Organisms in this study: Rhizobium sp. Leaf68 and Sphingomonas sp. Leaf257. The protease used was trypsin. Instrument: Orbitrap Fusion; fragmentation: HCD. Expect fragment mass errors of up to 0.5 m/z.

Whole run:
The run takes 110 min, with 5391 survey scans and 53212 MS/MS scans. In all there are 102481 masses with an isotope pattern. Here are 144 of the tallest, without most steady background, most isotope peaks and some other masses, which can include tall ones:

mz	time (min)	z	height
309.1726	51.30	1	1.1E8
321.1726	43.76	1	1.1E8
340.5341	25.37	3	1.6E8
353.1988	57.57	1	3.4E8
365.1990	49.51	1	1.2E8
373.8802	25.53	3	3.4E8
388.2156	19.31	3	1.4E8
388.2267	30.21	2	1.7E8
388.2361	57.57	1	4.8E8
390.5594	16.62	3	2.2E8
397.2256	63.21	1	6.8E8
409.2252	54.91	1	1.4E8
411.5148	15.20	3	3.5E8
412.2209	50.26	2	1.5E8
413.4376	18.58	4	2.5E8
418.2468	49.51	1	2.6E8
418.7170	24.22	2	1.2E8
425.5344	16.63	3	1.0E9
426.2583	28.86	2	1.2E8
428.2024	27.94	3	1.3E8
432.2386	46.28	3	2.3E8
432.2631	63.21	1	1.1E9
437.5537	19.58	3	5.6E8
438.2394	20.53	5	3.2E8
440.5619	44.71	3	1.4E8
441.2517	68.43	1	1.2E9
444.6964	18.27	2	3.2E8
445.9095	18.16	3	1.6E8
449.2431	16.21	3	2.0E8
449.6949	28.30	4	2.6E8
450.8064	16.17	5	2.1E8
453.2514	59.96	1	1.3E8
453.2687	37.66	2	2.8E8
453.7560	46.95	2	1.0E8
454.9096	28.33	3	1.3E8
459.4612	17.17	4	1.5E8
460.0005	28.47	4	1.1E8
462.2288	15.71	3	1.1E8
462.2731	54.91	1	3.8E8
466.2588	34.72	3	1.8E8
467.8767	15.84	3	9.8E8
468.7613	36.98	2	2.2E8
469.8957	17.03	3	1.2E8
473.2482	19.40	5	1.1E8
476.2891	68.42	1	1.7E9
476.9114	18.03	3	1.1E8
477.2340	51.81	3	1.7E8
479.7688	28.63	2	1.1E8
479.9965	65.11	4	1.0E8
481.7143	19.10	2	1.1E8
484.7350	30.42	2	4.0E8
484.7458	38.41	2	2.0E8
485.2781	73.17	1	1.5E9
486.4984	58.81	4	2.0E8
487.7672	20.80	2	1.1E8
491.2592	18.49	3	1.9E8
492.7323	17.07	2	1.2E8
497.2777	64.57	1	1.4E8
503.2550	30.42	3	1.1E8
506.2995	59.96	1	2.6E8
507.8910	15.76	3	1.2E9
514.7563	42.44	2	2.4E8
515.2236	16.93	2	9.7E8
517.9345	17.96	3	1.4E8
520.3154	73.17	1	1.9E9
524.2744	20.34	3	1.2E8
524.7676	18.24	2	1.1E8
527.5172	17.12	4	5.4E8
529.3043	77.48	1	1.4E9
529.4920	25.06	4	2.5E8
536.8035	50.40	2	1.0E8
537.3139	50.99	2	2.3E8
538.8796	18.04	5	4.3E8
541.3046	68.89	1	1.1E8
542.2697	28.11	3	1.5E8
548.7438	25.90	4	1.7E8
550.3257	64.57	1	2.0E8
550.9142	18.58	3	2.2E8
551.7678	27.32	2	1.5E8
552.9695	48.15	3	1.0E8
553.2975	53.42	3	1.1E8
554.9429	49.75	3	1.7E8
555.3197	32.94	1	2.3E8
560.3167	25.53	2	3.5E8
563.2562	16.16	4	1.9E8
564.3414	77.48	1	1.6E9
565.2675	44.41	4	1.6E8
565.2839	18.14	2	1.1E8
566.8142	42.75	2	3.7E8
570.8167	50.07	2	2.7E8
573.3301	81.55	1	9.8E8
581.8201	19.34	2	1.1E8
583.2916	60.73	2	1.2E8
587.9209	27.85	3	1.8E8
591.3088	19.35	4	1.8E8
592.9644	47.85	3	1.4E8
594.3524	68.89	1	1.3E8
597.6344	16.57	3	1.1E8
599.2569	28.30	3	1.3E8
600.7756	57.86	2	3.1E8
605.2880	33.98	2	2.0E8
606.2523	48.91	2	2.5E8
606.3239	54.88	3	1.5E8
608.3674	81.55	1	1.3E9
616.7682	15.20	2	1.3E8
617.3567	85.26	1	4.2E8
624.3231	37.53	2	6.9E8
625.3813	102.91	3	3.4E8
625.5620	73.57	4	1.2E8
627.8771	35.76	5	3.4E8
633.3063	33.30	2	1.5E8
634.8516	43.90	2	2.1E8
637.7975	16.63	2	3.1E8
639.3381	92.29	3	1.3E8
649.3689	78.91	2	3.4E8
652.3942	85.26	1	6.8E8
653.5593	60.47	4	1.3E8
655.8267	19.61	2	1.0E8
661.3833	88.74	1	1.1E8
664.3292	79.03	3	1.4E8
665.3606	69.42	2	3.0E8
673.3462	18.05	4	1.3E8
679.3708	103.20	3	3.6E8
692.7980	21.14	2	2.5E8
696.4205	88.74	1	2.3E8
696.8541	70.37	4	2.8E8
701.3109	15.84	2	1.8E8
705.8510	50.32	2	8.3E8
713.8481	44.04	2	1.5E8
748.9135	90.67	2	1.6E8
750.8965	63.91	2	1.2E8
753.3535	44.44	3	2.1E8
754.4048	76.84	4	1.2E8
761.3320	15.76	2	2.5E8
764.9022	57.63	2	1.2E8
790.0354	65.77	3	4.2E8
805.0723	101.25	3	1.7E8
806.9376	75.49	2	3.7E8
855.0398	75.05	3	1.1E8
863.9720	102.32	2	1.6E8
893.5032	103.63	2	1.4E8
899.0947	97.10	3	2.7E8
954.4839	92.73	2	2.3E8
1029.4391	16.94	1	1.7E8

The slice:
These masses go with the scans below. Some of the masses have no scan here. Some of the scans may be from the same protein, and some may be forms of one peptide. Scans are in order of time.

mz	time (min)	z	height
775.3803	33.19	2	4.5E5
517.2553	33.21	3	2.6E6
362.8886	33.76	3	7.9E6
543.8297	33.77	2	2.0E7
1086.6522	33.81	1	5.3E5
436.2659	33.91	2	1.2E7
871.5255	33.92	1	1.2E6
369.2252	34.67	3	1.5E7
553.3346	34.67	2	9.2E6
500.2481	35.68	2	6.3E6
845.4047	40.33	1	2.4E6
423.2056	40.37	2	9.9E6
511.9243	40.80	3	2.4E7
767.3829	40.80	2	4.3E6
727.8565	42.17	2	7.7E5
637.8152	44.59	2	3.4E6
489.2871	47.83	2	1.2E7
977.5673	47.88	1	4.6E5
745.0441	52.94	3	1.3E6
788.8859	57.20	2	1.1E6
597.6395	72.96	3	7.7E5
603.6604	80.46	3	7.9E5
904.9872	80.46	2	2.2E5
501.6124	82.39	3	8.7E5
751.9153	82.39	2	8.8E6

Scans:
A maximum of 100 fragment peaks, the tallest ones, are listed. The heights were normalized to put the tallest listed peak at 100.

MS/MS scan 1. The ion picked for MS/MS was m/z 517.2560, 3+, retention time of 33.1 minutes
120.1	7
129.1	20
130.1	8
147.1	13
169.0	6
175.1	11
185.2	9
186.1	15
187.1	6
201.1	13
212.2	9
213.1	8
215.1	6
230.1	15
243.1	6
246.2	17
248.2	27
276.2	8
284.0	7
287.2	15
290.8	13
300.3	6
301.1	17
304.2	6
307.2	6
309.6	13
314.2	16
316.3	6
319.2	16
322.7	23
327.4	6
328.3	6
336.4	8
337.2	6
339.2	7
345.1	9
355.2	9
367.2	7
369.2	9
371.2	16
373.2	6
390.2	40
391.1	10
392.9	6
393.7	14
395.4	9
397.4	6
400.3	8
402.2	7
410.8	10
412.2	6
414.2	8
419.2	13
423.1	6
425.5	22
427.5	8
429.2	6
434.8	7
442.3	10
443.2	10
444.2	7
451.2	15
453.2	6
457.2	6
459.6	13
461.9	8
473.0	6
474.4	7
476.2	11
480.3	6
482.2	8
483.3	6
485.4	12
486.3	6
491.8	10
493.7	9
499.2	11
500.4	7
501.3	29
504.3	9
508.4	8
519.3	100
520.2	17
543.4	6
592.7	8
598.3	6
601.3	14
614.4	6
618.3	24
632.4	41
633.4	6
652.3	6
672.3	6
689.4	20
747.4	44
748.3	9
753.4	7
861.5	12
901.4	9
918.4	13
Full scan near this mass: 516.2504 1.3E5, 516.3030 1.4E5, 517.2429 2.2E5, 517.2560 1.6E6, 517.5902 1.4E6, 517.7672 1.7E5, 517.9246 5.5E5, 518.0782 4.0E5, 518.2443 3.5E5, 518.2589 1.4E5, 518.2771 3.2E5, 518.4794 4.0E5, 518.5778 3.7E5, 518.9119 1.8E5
Call: M[+15.9949]KDLNANDIEAATK
Match probability: 0.99
Source protein: Large ribosomal subunit protein uL11 (rplK, A0A147IZ10, Sphingomonas sanguinis)
Fragment ions: a1 = 120.1 | y1-H2O = 129.1 | y1 = 147.1 | y2-H2O = 230.1 | y2 = 248.2 | b2 = 276.2 | y3 = 319.2 | y4 = 390.2 | b7^2 = 402.2 | a4 = 476.2 | y5-H2O = 501.3 | b4 = 504.3 | y5 = 519.3 | y5 isotope = 520.2 | b5-NH3 = 601.3 | y6-H2O = 614.4 | b5 = 618.3 | y6 = 632.4 | y6 isotope = 633.4 | b6 = 689.4 | y7 = 747.4 | y7 isotope = 748.3 | y8 = 861.5 | b8 = 918.4

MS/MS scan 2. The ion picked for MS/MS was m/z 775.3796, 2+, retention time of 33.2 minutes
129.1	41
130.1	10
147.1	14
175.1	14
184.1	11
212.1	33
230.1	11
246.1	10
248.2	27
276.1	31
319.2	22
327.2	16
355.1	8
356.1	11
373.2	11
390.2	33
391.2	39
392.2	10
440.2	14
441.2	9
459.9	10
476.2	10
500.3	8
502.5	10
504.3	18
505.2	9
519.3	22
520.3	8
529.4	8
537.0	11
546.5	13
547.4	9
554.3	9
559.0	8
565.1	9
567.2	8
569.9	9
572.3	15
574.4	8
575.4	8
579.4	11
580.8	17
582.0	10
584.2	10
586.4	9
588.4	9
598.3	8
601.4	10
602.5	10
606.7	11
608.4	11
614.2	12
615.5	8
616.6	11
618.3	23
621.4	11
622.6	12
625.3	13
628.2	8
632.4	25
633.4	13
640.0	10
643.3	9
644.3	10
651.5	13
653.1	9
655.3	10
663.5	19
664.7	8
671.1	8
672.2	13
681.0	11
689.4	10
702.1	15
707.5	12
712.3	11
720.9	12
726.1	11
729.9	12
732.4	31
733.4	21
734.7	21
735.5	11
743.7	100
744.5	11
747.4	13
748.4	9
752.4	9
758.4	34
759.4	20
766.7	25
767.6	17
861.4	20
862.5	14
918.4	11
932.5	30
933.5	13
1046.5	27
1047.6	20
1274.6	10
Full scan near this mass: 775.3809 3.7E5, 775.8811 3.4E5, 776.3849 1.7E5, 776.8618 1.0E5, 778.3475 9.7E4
Same neutral mass as scan 1, in a different charge state and at about the same time. Recurring here: scan 1's b8, y1, y3, y4, y5, y6, y7 and y8.
Call: M[+15.9949]KDLNANDIEAATK
Match probability: 0.99
Source protein: Large ribosomal subunit protein uL11 (rplK, A0A147IZ10, Sphingomonas sanguinis)
Fragment ions: y1-H2O = 129.1 | y1 = 147.1 | y2-H2O = 230.1 | y2 or a2 = 248.2 | b2 = 276.1 | y3 = 319.2 | y4-NH3 or b3-H2O = 373.2 | y4 = 390.2 | b3 = 391.2 | b3 isotope = 392.2 | b4 = 504.3 | y5 = 519.3 | y5 isotope = 520.3 | b5-NH3 = 601.4 | b5 = 618.3 | y6 = 632.4 | y6 isotope = 633.4 | b6 = 689.4 | y13^2 = 702.1 | y7 = 747.4 | precursor-H2O^2 = 766.7 | y8 = 861.4 | y8 isotope = 862.5 | b8 = 918.4 | y9 = 932.5 | y9 isotope = 933.5 | y10 = 1046.5 | y10 isotope = 1047.6 | y12 = 1274.6

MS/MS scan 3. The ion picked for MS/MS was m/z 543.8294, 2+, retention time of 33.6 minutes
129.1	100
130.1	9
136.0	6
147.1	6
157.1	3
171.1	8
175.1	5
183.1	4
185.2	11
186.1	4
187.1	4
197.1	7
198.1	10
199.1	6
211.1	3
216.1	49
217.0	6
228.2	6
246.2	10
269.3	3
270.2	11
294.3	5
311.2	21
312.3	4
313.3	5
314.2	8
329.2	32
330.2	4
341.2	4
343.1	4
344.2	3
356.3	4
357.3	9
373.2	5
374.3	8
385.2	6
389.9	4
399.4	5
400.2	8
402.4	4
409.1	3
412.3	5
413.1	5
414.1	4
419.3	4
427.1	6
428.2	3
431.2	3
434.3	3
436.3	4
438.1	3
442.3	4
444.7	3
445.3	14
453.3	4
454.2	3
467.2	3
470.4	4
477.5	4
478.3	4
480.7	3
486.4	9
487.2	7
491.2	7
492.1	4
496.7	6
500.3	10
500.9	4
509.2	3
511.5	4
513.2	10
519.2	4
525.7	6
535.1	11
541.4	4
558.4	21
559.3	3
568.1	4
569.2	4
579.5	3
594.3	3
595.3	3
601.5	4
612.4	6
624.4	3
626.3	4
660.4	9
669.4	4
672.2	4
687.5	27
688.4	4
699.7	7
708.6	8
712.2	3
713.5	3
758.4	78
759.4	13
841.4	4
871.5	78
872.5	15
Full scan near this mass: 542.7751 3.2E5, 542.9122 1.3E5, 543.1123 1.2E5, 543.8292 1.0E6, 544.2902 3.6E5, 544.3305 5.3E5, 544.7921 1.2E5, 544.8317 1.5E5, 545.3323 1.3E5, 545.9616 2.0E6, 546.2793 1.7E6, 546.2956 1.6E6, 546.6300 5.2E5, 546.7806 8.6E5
Call: SKLAEIAQVK
Match probability: 0.99
Source protein: Large ribosomal subunit protein uL11 (rplK, A0A147IZ10, Sphingomonas sanguinis)
Fragment ions: y1-H2O = 129.1 | y1 = 147.1 | b2-H2O = 198.1 | b2 = 216.1 | y2-H2O = 228.2 | y2 = 246.2 | b3-H2O = 311.2 | b3 = 329.2 | y3-H2O = 356.3 | y3-NH3 or b7^2 = 357.3 | y3 = 374.3 | b4 = 400.2 | y4 = 445.3 | y9^2 = 500.3 | precursor-H2O^2 = 535.1 | y5-NH3 = 541.4 | y5 = 558.4 | y5 isotope = 559.3 | b6-H2O = 624.4 | y6-H2O = 669.4 | y6 = 687.5 | y6 isotope = 688.4 | y7 = 758.4 | y7 isotope = 759.4 | b8 = 841.4 | y8 = 871.5 | y8 isotope = 872.5

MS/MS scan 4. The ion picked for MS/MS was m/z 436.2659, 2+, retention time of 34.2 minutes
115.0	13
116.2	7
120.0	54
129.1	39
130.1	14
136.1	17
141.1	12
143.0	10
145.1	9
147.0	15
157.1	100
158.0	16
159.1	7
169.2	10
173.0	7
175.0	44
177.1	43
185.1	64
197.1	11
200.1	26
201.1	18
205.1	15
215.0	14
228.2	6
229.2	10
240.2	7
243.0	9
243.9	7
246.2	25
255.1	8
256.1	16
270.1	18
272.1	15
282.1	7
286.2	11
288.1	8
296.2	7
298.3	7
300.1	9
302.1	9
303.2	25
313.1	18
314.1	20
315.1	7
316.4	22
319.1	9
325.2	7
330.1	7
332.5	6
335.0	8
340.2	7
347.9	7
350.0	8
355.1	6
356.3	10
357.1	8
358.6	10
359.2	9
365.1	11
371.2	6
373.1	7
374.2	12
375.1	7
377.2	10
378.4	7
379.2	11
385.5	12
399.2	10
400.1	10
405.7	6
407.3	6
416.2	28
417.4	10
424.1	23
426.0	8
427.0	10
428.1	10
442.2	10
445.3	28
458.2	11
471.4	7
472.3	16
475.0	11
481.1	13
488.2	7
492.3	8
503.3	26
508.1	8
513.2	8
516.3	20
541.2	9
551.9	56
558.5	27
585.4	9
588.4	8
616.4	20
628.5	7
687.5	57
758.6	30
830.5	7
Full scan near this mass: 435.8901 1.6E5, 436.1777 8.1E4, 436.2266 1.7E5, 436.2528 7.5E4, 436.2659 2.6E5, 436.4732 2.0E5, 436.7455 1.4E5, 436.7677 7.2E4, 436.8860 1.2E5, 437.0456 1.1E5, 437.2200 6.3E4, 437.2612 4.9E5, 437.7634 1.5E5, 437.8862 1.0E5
Relative to scan 3, the neutral mass is about 215.13 Da lighter. Recurring here: scan 3's y1, y2, y3, y4, y5, y6 and y7. Moved by the same mass: that scan's b4 to 185.1 (b2 here).
Call: LAEIAQVK
Match probability: 0.99
Source protein: Large ribosomal subunit protein uL11 (rplK, A0A147IZ10, Sphingomonas sanguinis)
Fragment ions: y1-H2O = 129.1 | y1 = 147.0 | a2 = 157.1 | b2 = 185.1 | y2-H2O = 228.2 | y2-NH3 = 229.2 | y2 = 246.2 | a3 = 286.2 | b3-H2O = 296.2 | b3 = 314.1 | y3-H2O = 356.3 | y3 = 374.2 | y4 = 445.3 | y5 = 558.5 | y6 = 687.5 | y7 = 758.6

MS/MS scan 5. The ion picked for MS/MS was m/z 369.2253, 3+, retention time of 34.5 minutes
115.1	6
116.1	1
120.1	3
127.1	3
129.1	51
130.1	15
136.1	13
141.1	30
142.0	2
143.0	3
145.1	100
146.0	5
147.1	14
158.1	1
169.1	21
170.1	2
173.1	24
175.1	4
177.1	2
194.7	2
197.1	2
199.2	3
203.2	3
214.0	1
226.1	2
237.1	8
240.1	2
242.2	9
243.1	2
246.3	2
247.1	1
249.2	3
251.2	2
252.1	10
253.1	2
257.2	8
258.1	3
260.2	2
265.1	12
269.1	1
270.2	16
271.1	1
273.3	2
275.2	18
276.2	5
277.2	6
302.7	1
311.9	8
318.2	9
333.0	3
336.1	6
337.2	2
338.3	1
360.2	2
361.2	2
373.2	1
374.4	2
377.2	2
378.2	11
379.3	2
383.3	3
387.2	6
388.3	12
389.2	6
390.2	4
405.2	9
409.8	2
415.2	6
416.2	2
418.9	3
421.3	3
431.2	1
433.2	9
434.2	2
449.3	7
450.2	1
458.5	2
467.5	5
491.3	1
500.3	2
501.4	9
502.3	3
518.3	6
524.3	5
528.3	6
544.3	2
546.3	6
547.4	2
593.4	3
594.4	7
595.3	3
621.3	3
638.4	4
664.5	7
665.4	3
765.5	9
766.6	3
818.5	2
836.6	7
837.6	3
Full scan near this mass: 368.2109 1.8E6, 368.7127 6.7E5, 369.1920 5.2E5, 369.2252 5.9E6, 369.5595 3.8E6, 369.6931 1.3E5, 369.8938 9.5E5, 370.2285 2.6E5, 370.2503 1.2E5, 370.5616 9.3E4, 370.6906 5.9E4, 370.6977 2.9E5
Call: TAPATYLIKK
Match probability: 0.99
Source protein: Large ribosomal subunit protein uL11 (rplK, A0A147IZ10, Sphingomonas sanguinis)
Fragment ions: y1-H2O = 129.1 | immonium Y = 136.1 | a2 = 145.1 | y1 = 147.1 | b2 = 173.1 | a3 = 242.2 | b3-H2O = 252.1 | y2-H2O = 257.2 | b3 = 270.2 | y2 = 275.2 | y8^3 = 311.9 | y6^2 = 383.3 | y3 = 388.3 | y7^2 = 418.9 | y8^2 = 467.5 | y4 = 501.4 | y4 isotope = 502.3 | y5 = 664.5 | y5 isotope = 665.4 | y6 = 765.5 | y6 isotope = 766.6 | y7 = 836.6 | y7 isotope = 837.6

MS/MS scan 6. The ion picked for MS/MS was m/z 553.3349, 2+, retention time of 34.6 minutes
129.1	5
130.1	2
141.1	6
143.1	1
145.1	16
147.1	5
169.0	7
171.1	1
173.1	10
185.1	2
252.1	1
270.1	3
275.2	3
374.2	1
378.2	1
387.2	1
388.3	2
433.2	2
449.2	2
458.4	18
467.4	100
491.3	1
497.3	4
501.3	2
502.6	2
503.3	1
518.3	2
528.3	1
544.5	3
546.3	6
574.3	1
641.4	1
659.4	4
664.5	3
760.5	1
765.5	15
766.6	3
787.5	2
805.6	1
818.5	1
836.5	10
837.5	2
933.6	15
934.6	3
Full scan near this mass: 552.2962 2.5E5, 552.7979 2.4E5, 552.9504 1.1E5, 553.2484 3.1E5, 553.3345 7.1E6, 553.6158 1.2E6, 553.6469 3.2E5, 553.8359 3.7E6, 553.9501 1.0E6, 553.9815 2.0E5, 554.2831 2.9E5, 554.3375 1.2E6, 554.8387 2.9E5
The same neutral mass as scan 5, at another charge and at about the same time. The peaks in common include scan 5's y1, y2, y3, y4, y5, y6, y7 and y8^2.
Call: TAPATYLIKK
Match probability: 0.99
Source protein: Large ribosomal subunit protein uL11 (rplK, A0A147IZ10, Sphingomonas sanguinis)
Fragment ions: y1-H2O = 129.1 | a2 = 145.1 | y1 = 147.1 | b2 = 173.1 | b3 = 270.1 | y2 = 275.2 | y3 = 388.3 | y8-H2O^2 = 458.4 | y8^2 = 467.4 | y4 = 501.3 | precursor-H2O^2 = 544.5 | y5 = 664.5 | y6 = 765.5 | y6 isotope = 766.6 | y7 = 836.5 | y7 isotope = 837.5 | y8 = 933.6 | y8 isotope = 934.6

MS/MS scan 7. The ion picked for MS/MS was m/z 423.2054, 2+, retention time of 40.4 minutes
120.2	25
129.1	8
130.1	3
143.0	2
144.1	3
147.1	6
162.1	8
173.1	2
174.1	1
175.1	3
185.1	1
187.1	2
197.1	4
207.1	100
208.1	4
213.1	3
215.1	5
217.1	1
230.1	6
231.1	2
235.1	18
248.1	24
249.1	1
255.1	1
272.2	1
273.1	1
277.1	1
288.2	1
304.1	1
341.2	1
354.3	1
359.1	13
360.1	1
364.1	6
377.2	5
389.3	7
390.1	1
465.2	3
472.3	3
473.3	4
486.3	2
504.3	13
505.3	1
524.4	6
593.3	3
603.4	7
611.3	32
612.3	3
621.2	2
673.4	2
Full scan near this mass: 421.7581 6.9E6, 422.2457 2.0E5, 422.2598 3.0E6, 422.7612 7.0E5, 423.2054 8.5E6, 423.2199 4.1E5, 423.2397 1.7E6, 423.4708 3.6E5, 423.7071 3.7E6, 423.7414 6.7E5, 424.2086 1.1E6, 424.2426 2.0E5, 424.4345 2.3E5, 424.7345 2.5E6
Call: SFSFETK
Match probability: 0.95
Source protein: Large ribosomal subunit protein uL11 (rplK, A0A147IZ10, Sphingomonas sanguinis)
Fragment ions: immonium F = 120.2 | y1-H2O = 129.1 | y1 = 147.1 | a2 = 207.1 | y2-H2O = 230.1 | b2 = 235.1 | y2 = 248.1 | y3-H2O = 359.1 | y3-H2O isotope = 360.1 | y3 = 377.2 | y4 = 524.4 | y5-H2O = 593.3 | y5 = 611.3 | y5 isotope = 612.3

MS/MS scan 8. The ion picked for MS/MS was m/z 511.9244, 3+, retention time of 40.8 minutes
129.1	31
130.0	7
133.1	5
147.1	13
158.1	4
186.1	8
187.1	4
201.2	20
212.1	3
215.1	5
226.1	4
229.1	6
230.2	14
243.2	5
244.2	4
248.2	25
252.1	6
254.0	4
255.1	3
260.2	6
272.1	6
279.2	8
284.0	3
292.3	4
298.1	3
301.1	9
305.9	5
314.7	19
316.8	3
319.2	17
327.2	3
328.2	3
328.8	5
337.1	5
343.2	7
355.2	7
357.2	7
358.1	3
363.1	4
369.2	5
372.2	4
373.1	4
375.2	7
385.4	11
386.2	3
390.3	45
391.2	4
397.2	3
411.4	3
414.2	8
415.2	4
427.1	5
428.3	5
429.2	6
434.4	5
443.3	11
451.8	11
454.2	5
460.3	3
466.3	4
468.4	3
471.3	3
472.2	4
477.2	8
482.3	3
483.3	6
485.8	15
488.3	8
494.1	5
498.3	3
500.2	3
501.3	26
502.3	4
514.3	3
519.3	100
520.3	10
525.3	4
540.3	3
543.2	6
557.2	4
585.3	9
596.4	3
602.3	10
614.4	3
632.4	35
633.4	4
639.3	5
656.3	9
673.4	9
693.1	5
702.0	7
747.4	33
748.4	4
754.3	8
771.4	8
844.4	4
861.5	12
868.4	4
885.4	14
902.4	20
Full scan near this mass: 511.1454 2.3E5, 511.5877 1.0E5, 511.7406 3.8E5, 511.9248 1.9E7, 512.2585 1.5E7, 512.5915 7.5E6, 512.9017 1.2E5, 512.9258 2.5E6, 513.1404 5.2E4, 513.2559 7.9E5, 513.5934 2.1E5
Compared with scan 2, this peptide measures about 15.99 Da lighter. Shared peaks include that scan's y1, y3, y4, y5, y6, y7 and y8. Shifted by that mass: that scan's b2 to 260.2, b3 to 375.2, b4 to 488.3, b5 to 602.3, b6 to 673.4.
Call: MKDLNANDIEAATK
Match probability: 0.99
Source protein: Large ribosomal subunit protein uL11 (rplK, A0A147IZ10, Sphingomonas sanguinis)
Fragment ions: y1-H2O = 129.1 | y1 = 147.1 | y2-H2O = 230.2 | y2 = 248.2 | b2 = 260.2 | y3 = 319.2 | b3-H2O = 357.2 | y4-H2O = 372.2 | b3 = 375.2 | b7-H2O^2 = 385.4 | y4 = 390.3 | y4 isotope = 391.2 | b8^2 = 451.8 | b4 = 488.3 | y5-H2O = 501.3 | y5 = 519.3 | y5 isotope = 520.3 | b5-NH3 = 585.3 | b5 = 602.3 | y6-H2O = 614.4 | y6 = 632.4 | y6 isotope = 633.4 | b6-NH3 = 656.3 | b6 = 673.4 | y7 = 747.4 | y7 isotope = 748.4 | y8 = 861.5 | b8-NH3 = 885.4 | b8 = 902.4

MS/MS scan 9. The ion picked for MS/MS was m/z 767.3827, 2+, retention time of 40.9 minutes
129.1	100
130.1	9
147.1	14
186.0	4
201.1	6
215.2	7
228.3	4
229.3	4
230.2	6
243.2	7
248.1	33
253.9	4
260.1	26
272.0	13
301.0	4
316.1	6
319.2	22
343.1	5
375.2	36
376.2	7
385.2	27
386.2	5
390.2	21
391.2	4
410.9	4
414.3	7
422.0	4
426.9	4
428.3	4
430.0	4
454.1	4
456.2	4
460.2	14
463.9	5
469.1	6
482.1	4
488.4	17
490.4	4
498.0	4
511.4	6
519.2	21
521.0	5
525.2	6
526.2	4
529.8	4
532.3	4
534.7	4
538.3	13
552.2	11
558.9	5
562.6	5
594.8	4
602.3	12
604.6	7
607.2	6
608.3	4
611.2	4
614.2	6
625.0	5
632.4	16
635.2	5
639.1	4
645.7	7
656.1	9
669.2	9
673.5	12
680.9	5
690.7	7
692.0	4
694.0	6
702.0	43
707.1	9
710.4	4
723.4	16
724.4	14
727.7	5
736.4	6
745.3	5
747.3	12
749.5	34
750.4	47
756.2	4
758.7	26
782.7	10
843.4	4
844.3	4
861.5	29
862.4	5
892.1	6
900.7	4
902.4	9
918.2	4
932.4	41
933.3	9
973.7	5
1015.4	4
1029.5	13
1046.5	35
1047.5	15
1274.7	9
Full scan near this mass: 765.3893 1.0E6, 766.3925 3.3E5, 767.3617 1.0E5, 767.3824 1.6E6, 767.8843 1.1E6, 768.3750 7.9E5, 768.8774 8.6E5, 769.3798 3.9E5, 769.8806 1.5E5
Same neutral mass as scan 8, in a different charge state and at about the same time. Shared peaks include scan 8's y1, y2, y3, y4, y5, y6, y7 and y8.
Call: MKDLNANDIEAATK
Match probability: 0.99
Source protein: Large ribosomal subunit protein uL11 (rplK, A0A147IZ10, Sphingomonas sanguinis)
Fragment ions: y1-H2O = 129.1 | y1 = 147.1 | y2-H2O = 230.2 | b2-NH3 = 243.2 | y2 = 248.1 | b2 = 260.1 | y3 = 319.2 | b3 = 375.2 | b3 isotope = 376.2 | y4 = 390.2 | y4 isotope = 391.2 | a4 = 460.2 | b4 = 488.4 | y5 = 519.2 | b5 = 602.3 | y6 = 632.4 | b6 = 673.5 | y13^2 = 702.0 | y7 = 747.3 | precursor-H2O^2 = 758.7 | y8-H2O = 843.4 | y8 = 861.5 | y8 isotope = 862.4 | b8 = 902.4 | y9 = 932.4 | y9 isotope = 933.3 | b9 = 1015.4 | y10-NH3 = 1029.5 | y10 = 1046.5 | y10 isotope = 1047.5 | y12 = 1274.7

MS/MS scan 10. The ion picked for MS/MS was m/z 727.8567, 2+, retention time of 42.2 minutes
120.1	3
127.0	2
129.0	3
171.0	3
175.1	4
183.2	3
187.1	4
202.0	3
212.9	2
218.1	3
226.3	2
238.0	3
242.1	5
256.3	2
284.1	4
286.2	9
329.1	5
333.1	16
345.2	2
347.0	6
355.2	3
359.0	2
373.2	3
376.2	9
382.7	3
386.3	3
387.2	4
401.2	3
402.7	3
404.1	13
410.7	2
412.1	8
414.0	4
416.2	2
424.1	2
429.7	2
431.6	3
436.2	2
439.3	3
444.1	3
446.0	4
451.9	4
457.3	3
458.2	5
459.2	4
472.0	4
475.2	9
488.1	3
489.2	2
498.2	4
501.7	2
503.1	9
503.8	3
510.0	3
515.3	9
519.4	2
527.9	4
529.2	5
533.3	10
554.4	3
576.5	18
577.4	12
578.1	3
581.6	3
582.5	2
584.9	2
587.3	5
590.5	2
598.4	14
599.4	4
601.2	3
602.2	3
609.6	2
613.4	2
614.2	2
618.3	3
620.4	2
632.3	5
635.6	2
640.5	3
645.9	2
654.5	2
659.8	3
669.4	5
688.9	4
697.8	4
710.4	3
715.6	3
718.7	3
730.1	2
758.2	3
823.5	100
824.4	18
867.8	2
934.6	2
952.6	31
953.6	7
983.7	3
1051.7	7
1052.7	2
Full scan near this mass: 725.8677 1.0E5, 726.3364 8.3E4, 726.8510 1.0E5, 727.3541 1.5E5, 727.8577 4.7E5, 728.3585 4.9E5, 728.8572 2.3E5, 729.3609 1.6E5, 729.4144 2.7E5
Call: GC[+57.0215]DAVEPGAPALAAR
Match probability: 0.99
Source protein: Substrate-binding domain-containing protein (N4G62_00595, A0ABU5LKS7, Sphingomonas sanguinis)
Fragment ions: y1 = 175.1 | b2 = 218.1 | b3 = 333.1 | a4 = 376.2 | b4 = 404.1 | a5 = 475.2 | b5 = 503.1 | y6 = 598.4 | y6 isotope = 599.4 | b6-H2O = 614.2 | b6 = 632.3 | y7 = 669.4 | y9 = 823.5 | y9 isotope = 824.4 | y10-H2O = 934.6 | y10 = 952.6 | y10 isotope = 953.6 | y11 = 1051.7 | y11 isotope = 1052.7

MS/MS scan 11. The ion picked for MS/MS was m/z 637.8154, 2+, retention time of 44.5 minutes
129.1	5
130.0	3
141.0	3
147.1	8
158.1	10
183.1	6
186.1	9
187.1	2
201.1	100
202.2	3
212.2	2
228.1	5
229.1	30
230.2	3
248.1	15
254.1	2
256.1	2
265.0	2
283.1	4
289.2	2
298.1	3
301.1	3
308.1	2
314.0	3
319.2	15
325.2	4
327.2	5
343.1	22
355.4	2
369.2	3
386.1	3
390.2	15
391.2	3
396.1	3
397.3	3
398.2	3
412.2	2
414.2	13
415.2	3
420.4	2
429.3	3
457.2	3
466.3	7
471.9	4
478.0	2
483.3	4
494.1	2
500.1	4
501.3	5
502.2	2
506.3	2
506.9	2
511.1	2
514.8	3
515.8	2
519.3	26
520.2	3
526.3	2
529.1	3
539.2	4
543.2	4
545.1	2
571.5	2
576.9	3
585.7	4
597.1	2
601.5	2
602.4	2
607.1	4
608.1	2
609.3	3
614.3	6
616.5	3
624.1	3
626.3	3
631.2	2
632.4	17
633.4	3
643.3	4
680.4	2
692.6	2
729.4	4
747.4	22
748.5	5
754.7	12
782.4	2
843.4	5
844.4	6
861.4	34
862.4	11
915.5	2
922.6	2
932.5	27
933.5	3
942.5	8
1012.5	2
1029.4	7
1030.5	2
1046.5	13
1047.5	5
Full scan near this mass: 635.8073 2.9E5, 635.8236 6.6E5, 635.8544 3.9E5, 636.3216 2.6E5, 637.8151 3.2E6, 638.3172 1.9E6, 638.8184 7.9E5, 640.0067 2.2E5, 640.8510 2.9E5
Compared with scan 9, the neutral mass is about 259.13 Da lighter. Recurring here: scan 9's y3, y4, y5, y6, y7, y8, y9 and y10. Shifted by that mass: scan 9's b4 to 229.1 (b2 here), b5 to 343.1 (b3 here), b6 to 414.2 (b4 here), b8 to 643.3 (b6 here).
Call: DLNANDIEAATK
Match probability: 0.99
Source protein: Large ribosomal subunit protein uL11 (rplK, A0A147IZ10, Sphingomonas sanguinis)
Fragment ions: y1-H2O = 129.1 | y1 = 147.1 | a2 = 201.1 | b2 = 229.1 | y2 = 248.1 | y3-H2O = 301.1 | y3 = 319.2 | b3-H2O = 325.2 | b3 = 343.1 | a4 = 386.1 | y4 = 390.2 | y4 isotope = 391.2 | b4 = 414.2 | b4 isotope = 415.2 | a5 = 500.1 | y5-H2O = 501.3 | y5 = 519.3 | y5 isotope = 520.2 | b6-NH3 = 626.3 | y6 = 632.4 | y6 isotope = 633.4 | b6 = 643.3 | y7-H2O = 729.4 | y7 = 747.4 | y7 isotope = 748.5 | y8-H2O = 843.4 | y8-NH3 = 844.4 | y8 = 861.4 | y8 isotope = 862.4 | y9-NH3 = 915.5 | y9 = 932.5 | y9 isotope = 933.5 | y10 = 1046.5 | y10 isotope = 1047.5

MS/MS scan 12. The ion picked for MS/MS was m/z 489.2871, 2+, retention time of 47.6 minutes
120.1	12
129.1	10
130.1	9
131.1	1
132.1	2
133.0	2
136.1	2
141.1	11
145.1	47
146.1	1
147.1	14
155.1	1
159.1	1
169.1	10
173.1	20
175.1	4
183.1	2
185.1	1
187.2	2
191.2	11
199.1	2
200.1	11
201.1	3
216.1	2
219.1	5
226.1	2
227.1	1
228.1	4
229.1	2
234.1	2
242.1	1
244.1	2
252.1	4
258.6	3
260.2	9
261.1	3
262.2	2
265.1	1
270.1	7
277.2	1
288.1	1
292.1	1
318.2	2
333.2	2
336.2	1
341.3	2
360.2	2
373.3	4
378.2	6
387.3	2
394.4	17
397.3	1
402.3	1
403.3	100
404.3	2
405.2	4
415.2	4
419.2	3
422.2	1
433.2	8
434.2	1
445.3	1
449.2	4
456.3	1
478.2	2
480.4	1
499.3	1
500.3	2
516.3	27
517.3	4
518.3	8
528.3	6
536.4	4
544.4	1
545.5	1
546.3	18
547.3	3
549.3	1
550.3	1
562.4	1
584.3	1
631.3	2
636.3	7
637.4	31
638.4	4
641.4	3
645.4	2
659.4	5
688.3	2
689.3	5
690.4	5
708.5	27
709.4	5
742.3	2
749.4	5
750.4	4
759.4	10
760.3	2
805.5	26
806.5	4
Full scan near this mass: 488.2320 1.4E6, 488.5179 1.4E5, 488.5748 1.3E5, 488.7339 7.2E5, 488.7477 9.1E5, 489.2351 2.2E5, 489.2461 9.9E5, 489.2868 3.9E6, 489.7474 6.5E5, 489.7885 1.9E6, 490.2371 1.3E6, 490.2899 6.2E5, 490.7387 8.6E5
Against scan 5, the neutral mass is about 128.09 Da lighter. Recurring here: scan 5's b2, b3 and y1. Shifted by that mass: that scan's y3 to 260.2 (y2 here), y4 to 373.3 (y3 here), y5 to 536.4 (y4 here), y6 to 637.4 (y5 here), y7 to 708.5 (y6 here).
Call: TAPATYLIK
Match probability: 0.99
Source protein: Large ribosomal subunit protein uL11 (rplK, A0A147IZ10, Sphingomonas sanguinis)
Fragment ions: y1-H2O = 129.1 | a2 = 145.1 | y1 = 147.1 | b2 = 173.1 | b3-H2O = 252.1 | y2 = 260.2 | b3 = 270.1 | y3 = 373.3 | y7-H2O^2 = 394.4 | y7^2 = 403.3 | y4-H2O = 518.3 | y4 = 536.4 | y5 = 637.4 | y5 isotope = 638.4 | y6 = 708.5 | y6 isotope = 709.4 | y7 = 805.5 | y7 isotope = 806.5

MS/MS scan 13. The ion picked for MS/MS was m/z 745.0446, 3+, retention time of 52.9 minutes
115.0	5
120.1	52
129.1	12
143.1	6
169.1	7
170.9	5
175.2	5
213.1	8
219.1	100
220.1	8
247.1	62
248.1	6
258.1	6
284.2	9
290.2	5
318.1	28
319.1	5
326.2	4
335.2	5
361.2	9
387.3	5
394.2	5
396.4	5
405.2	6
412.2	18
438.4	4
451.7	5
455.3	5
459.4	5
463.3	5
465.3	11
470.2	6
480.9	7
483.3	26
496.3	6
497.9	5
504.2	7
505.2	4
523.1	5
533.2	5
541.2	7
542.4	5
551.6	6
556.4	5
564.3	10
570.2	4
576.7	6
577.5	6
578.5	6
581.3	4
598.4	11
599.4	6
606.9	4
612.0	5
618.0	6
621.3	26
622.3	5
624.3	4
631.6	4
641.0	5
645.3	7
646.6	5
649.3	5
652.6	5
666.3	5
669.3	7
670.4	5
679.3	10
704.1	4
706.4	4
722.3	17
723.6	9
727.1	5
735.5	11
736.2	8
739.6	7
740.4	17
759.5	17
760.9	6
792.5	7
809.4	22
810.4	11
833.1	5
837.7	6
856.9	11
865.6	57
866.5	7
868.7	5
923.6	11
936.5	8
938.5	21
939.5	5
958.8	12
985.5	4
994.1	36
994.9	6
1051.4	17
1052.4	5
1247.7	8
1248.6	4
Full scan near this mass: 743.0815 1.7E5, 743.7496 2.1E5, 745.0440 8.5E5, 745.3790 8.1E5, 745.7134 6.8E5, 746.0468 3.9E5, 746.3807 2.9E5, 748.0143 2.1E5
Call: FVAADPDAKAPVIESTGTGAGMK
Match probability: 0.99
Source protein: Substrate-binding domain-containing protein (N4G62_00595, A0ABU5LKS7, Sphingomonas sanguinis)
Fragment ions: immonium F = 120.1 | y1-H2O = 129.1 | a2 = 219.1 | b2 = 247.1 | a3 = 290.2 | b3 = 318.1 | y3 = 335.2 | a4 = 361.2 | y5 = 463.3 | y15^3 = 483.3 | b5 = 504.2 | y6 = 564.3 | y7 = 621.3 | y7 isotope = 622.3 | y13^2 = 624.3 | y8 = 722.3 | y16^2 = 759.5 | y9 = 809.4 | y9 isotope = 810.4 | y18-NH3^2 or y18-H2O^2 = 856.9 | y18^2 = 865.6 | y10 = 938.5 | y10 isotope = 939.5 | y20^2 = 958.8 | y21^2 = 994.1 | y11 = 1051.4 | y11 isotope = 1052.4 | y13 = 1247.7 | y13 isotope = 1248.6

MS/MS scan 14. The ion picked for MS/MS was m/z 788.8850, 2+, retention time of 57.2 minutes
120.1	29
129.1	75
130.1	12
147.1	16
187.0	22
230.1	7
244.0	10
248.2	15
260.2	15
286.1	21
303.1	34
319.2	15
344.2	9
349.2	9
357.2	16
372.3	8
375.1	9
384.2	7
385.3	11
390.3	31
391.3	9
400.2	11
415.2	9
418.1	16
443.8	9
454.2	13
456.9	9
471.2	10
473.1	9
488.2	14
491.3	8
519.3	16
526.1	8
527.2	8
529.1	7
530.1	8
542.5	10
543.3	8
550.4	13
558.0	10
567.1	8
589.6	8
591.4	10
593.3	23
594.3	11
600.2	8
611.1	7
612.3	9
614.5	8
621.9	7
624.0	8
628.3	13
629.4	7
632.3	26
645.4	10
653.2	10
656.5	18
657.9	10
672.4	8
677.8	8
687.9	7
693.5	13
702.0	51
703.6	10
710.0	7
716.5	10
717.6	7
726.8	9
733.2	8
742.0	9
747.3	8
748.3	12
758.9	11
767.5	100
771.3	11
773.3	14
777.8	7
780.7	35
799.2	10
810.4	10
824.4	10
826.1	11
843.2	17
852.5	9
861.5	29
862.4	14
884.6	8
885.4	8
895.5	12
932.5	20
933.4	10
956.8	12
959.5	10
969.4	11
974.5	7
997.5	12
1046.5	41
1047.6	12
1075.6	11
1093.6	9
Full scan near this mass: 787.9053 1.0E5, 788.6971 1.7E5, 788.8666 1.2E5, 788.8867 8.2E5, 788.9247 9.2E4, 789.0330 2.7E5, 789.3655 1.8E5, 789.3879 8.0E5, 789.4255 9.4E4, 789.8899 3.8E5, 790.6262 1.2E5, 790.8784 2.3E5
Against scan 8, the neutral mass is about 43.00 Da heavier. The peaks in common include scan 8's y2, y3, y4, y5, y6, y7 and y8. Moved by the same mass: that scan's b2 to 303.1, b3 to 418.1, b5 to 645.4, b6 to 716.5.
Call: [+43.0058]-MKDLNANDIEAATK
Match probability: 0.85
Source protein: Large ribosomal subunit protein uL11 (rplK, A0A147IZ10, Sphingomonas sanguinis)
Fragment ions: y1-H2O = 129.1 | y1 or a1 = 147.1 | y2-H2O = 230.1 | y2 = 248.2 | b2-NH3 = 286.1 | b2 = 303.1 | y3 = 319.2 | y4-H2O = 372.3 | y4 = 390.3 | y4 isotope = 391.3 | b3-H2O = 400.2 | b3 = 418.1 | y5 = 519.3 | y6-H2O = 614.5 | b5-NH3 = 628.3 | b5-NH3 isotope = 629.4 | y6 = 632.3 | b5 = 645.4 | y13^2 = 702.0 | b6 = 716.5 | y7 = 747.3 | y8 = 861.5 | y8 isotope = 862.4 | y9 = 932.5 | y9 isotope = 933.4 | y10 = 1046.5 | y10 isotope = 1047.6

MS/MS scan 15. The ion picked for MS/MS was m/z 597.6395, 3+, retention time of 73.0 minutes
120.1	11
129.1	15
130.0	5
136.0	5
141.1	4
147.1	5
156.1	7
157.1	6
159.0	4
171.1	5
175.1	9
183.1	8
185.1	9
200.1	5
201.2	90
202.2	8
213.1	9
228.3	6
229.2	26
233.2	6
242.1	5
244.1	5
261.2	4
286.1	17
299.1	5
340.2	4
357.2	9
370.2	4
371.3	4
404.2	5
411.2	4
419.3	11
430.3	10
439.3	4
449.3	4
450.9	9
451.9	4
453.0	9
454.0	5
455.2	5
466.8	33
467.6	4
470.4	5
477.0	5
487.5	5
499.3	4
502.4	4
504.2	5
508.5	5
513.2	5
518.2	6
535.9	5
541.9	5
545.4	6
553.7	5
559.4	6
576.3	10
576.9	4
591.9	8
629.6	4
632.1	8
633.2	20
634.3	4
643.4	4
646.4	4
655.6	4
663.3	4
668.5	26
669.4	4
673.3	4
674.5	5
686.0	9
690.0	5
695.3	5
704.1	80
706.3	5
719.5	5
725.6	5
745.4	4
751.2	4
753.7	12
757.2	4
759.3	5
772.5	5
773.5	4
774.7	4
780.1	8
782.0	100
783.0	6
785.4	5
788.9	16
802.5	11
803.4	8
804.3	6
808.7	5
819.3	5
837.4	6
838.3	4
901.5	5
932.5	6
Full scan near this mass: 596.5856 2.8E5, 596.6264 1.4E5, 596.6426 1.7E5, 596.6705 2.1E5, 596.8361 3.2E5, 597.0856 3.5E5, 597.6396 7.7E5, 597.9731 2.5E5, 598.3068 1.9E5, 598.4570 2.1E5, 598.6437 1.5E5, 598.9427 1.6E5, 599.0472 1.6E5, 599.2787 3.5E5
Call: DIGVAAIAQDYEDVRR
Match probability: 0.99
Source protein: HAD family phosphatase (N4G62_10565, A0ABU5LR94, Sphingomonas sanguinis)
Fragment ions: immonium Y = 136.0 | y1 = 175.1 | a2 = 201.2 | b2 = 229.2 | b3 = 286.1 | a4 = 357.2 | y6^2 = 419.3 | y3 = 430.3 | y4 = 545.4 | y9^2 = 576.3 | y10^2 = 633.2 | y11^2 = 668.5 | y5 = 674.5 | y12^2 = 704.1 | y13^2 = 753.7 | y14^2 = 782.0 | y6 = 837.4 | y6 isotope = 838.3

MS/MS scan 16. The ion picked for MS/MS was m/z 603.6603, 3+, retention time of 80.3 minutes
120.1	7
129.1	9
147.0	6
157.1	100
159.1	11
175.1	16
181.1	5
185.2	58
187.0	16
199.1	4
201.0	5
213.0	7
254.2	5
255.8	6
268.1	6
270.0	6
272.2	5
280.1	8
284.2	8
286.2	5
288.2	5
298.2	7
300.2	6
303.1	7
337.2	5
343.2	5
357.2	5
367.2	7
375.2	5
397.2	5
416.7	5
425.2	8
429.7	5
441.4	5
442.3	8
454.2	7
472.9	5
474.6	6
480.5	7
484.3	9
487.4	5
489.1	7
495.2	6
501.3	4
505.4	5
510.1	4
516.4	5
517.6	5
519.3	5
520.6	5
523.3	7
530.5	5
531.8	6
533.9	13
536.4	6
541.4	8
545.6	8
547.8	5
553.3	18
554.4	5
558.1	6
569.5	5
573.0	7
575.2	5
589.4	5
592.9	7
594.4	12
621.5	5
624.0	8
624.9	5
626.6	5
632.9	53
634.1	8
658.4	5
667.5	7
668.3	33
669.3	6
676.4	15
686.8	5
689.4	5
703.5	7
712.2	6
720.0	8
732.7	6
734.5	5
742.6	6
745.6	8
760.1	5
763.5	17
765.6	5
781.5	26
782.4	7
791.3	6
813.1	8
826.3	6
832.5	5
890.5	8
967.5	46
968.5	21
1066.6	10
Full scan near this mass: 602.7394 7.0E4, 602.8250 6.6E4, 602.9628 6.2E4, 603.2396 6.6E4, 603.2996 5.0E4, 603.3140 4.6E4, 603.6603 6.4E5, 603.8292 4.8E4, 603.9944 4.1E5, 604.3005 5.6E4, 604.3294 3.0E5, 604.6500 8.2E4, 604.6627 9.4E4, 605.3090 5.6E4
Call: AIVSSSPTVWIDQHLR
Match probability: 0.99
Source protein: HAD family phosphatase (N4G62_10565, A0ABU5LR94, Sphingomonas sanguinis)
Fragment ions: a2 or y1-H2O = 157.1 | immonium W = 159.1 | y1 = 175.1 | b2 = 185.2 | b3 = 284.2 | y2 = 288.2 | y3 = 425.2 | y7^2 = 484.3 | y8^2 = 533.9 | y4 = 553.3 | y4 isotope = 554.4 | y10-H2O^2 = 624.0 | y10^2 = 632.9 | y5 = 668.3 | y5 isotope = 669.3 | y11^2 = 676.4 | y13^2 = 763.5 | y6 = 781.5 | y6 isotope = 782.4 | y14^2 = 813.1 | y7 = 967.5 | y7 isotope = 968.5 | y8 = 1066.6

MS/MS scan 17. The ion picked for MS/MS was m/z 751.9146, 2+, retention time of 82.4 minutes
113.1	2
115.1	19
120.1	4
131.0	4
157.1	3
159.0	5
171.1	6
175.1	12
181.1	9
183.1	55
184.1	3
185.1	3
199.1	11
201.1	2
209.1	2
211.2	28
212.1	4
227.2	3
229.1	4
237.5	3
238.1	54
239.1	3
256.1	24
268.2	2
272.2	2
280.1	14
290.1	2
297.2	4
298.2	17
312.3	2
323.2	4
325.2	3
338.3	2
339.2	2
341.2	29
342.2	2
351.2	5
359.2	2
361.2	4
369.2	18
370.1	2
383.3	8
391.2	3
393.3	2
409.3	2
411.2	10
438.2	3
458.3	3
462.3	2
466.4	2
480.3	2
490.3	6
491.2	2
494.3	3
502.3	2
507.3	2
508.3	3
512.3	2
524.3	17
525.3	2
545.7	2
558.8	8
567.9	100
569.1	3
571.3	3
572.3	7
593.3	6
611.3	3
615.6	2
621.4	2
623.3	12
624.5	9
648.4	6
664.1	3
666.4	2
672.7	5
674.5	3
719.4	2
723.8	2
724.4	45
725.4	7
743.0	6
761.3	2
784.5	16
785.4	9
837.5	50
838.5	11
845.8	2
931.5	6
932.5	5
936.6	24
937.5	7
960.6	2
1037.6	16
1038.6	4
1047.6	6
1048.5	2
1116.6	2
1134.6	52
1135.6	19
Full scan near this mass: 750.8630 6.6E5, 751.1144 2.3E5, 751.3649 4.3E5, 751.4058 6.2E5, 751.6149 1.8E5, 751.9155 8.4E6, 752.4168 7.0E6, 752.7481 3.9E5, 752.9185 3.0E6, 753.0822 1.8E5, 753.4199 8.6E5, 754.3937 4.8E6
Call: GTPLPTVITVYADR
Match probability: 0.99
Source protein: Large ribosomal subunit protein uL11 (rplK, A0A147IZ10, Sphingomonas sanguinis)
Fragment ions: a2 = 131.0 | y1-H2O = 157.1 | y1 = 175.1 | b3-H2O = 238.1 | b3 = 256.1 | y2-H2O = 272.2 | y2 = 290.1 | a4 = 341.2 | b4-H2O = 351.2 | y3 = 361.2 | b4 = 369.2 | b4 isotope = 370.1 | a5 = 438.2 | b5 = 466.4 | y4-NH3 = 507.3 | y4 = 524.3 | y4 isotope = 525.3 | y10-H2O^2 = 558.8 | y10^2 = 567.9 | y5 = 623.3 | b7-H2O = 648.4 | b7 = 666.4 | y6 = 724.4 | y6 isotope = 725.4 | y7 = 837.5 | y7 isotope = 838.5 | y8 = 936.6 | y8 isotope = 937.5 | y9 = 1037.6 | y9 isotope = 1038.6 | y10-H2O = 1116.6 | y10 = 1134.6 | y10 isotope = 1135.6

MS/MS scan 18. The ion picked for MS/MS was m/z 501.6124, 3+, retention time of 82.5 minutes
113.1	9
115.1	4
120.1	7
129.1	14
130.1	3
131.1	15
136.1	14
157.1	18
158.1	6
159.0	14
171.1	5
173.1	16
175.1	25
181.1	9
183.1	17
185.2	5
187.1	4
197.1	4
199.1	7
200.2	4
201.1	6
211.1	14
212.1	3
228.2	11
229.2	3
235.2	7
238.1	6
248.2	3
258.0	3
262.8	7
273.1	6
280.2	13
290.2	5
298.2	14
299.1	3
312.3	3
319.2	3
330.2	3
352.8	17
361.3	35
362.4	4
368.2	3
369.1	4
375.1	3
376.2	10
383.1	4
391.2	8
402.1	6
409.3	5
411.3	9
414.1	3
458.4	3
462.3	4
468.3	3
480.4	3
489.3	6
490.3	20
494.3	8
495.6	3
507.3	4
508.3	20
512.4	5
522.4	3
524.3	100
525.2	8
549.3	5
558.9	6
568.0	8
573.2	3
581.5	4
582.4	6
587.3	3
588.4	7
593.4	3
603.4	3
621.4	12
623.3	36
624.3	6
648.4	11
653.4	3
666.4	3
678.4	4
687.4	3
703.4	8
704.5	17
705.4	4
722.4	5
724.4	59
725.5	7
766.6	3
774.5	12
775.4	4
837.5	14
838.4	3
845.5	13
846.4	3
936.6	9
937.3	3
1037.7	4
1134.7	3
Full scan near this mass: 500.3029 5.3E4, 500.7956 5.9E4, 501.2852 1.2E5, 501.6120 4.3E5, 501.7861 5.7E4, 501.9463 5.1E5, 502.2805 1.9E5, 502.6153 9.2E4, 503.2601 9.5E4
Same neutral mass as scan 17, in a different charge state and at about the same time. Shared peaks include scan 17's y4, y5, y6, y7, y8, y9, y10 and y10^2.
Call: GTPLPTVITVYADR
Match probability: 0.99
Source protein: Large ribosomal subunit protein uL11 (rplK, A0A147IZ10, Sphingomonas sanguinis)
Fragment ions: a2 = 131.1 | immonium Y = 136.1 | y1-H2O = 157.1 | b2 = 159.0 | y1 = 175.1 | y3^2 = 181.1 | a3 = 228.2 | b3-H2O = 238.1 | y2-NH3 = 273.1 | y2 = 290.2 | y3 = 361.3 | y3 isotope = 362.4 | b10^2 = 490.3 | y4-NH3 = 507.3 | y4 = 524.3 | y4 isotope = 525.2 | b6-H2O = 549.3 | y10^2 = 568.0 | y5 = 623.3 | b7-H2O = 648.4 | b7 = 666.4 | y6 = 724.4 | y6 isotope = 725.5 | y7 = 837.5 | y7 isotope = 838.4 | y8 = 936.6 | y9 = 1037.7 | y10 = 1134.7

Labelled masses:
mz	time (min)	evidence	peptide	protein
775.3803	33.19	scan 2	M[+15.9949]KDLNANDIEAATK	rplK
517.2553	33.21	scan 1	M[+15.9949]KDLNANDIEAATK	rplK
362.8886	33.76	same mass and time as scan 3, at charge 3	SKLAEIAQVK	rplK
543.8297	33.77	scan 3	SKLAEIAQVK	rplK
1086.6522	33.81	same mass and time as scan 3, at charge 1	SKLAEIAQVK	rplK
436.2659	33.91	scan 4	LAEIAQVK	rplK
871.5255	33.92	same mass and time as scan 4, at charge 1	LAEIAQVK	rplK
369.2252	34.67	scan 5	TAPATYLIKK	rplK
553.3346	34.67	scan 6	TAPATYLIKK	rplK
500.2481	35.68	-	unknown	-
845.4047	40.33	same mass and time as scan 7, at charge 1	SFSFETK	rplK
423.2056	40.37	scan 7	SFSFETK	rplK
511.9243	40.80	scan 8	MKDLNANDIEAATK	rplK
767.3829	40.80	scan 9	MKDLNANDIEAATK	rplK
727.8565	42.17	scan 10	GC[+57.0215]DAVEPGAPALAAR	Substrate-binding domain-containing protein (A0ABU5LKS7)
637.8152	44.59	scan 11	DLNANDIEAATK	rplK
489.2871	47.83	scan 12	TAPATYLIK	rplK
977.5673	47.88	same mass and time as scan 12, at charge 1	TAPATYLIK	rplK
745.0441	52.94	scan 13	FVAADPDAKAPVIESTGTGAGMK	Substrate-binding domain-containing protein (A0ABU5LKS7)
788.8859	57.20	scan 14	[+43.0058]-MKDLNANDIEAATK	rplK
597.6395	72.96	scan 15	DIGVAAIAQDYEDVRR	HAD family phosphatase (A0ABU5LR94)
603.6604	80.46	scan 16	AIVSSSPTVWIDQHLR	HAD family phosphatase (A0ABU5LR94)
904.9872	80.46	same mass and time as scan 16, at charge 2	AIVSSSPTVWIDQHLR	HAD family phosphatase (A0ABU5LR94)
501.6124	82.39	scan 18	GTPLPTVITVYADR	rplK
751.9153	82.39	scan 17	GTPLPTVITVYADR	rplK

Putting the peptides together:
- Scans 1, 2, 3, 4, 5, 6, 7, 8, 9, 11, 12, 14, 17 and 18: 8 peptides of Large ribosomal subunit protein uL11 (rplK, A0A147IZ10, Sphingomonas sanguinis). These scans cover residues 52-82 and 104-127 of its 143 residues.
- Scans 10 and 13: 2 peptides of Substrate-binding domain-containing protein (N4G62_00595, A0ABU5LKS7, Sphingomonas sanguinis). These scans cover residues 50-72 and 189-203 of its 348 residues.
- Scans 15 and 16: 2 peptides of HAD family phosphatase (N4G62_10565, A0ABU5LR94, Sphingomonas sanguinis). These scans cover residues 106-121 and 203-218 of its 222 residues.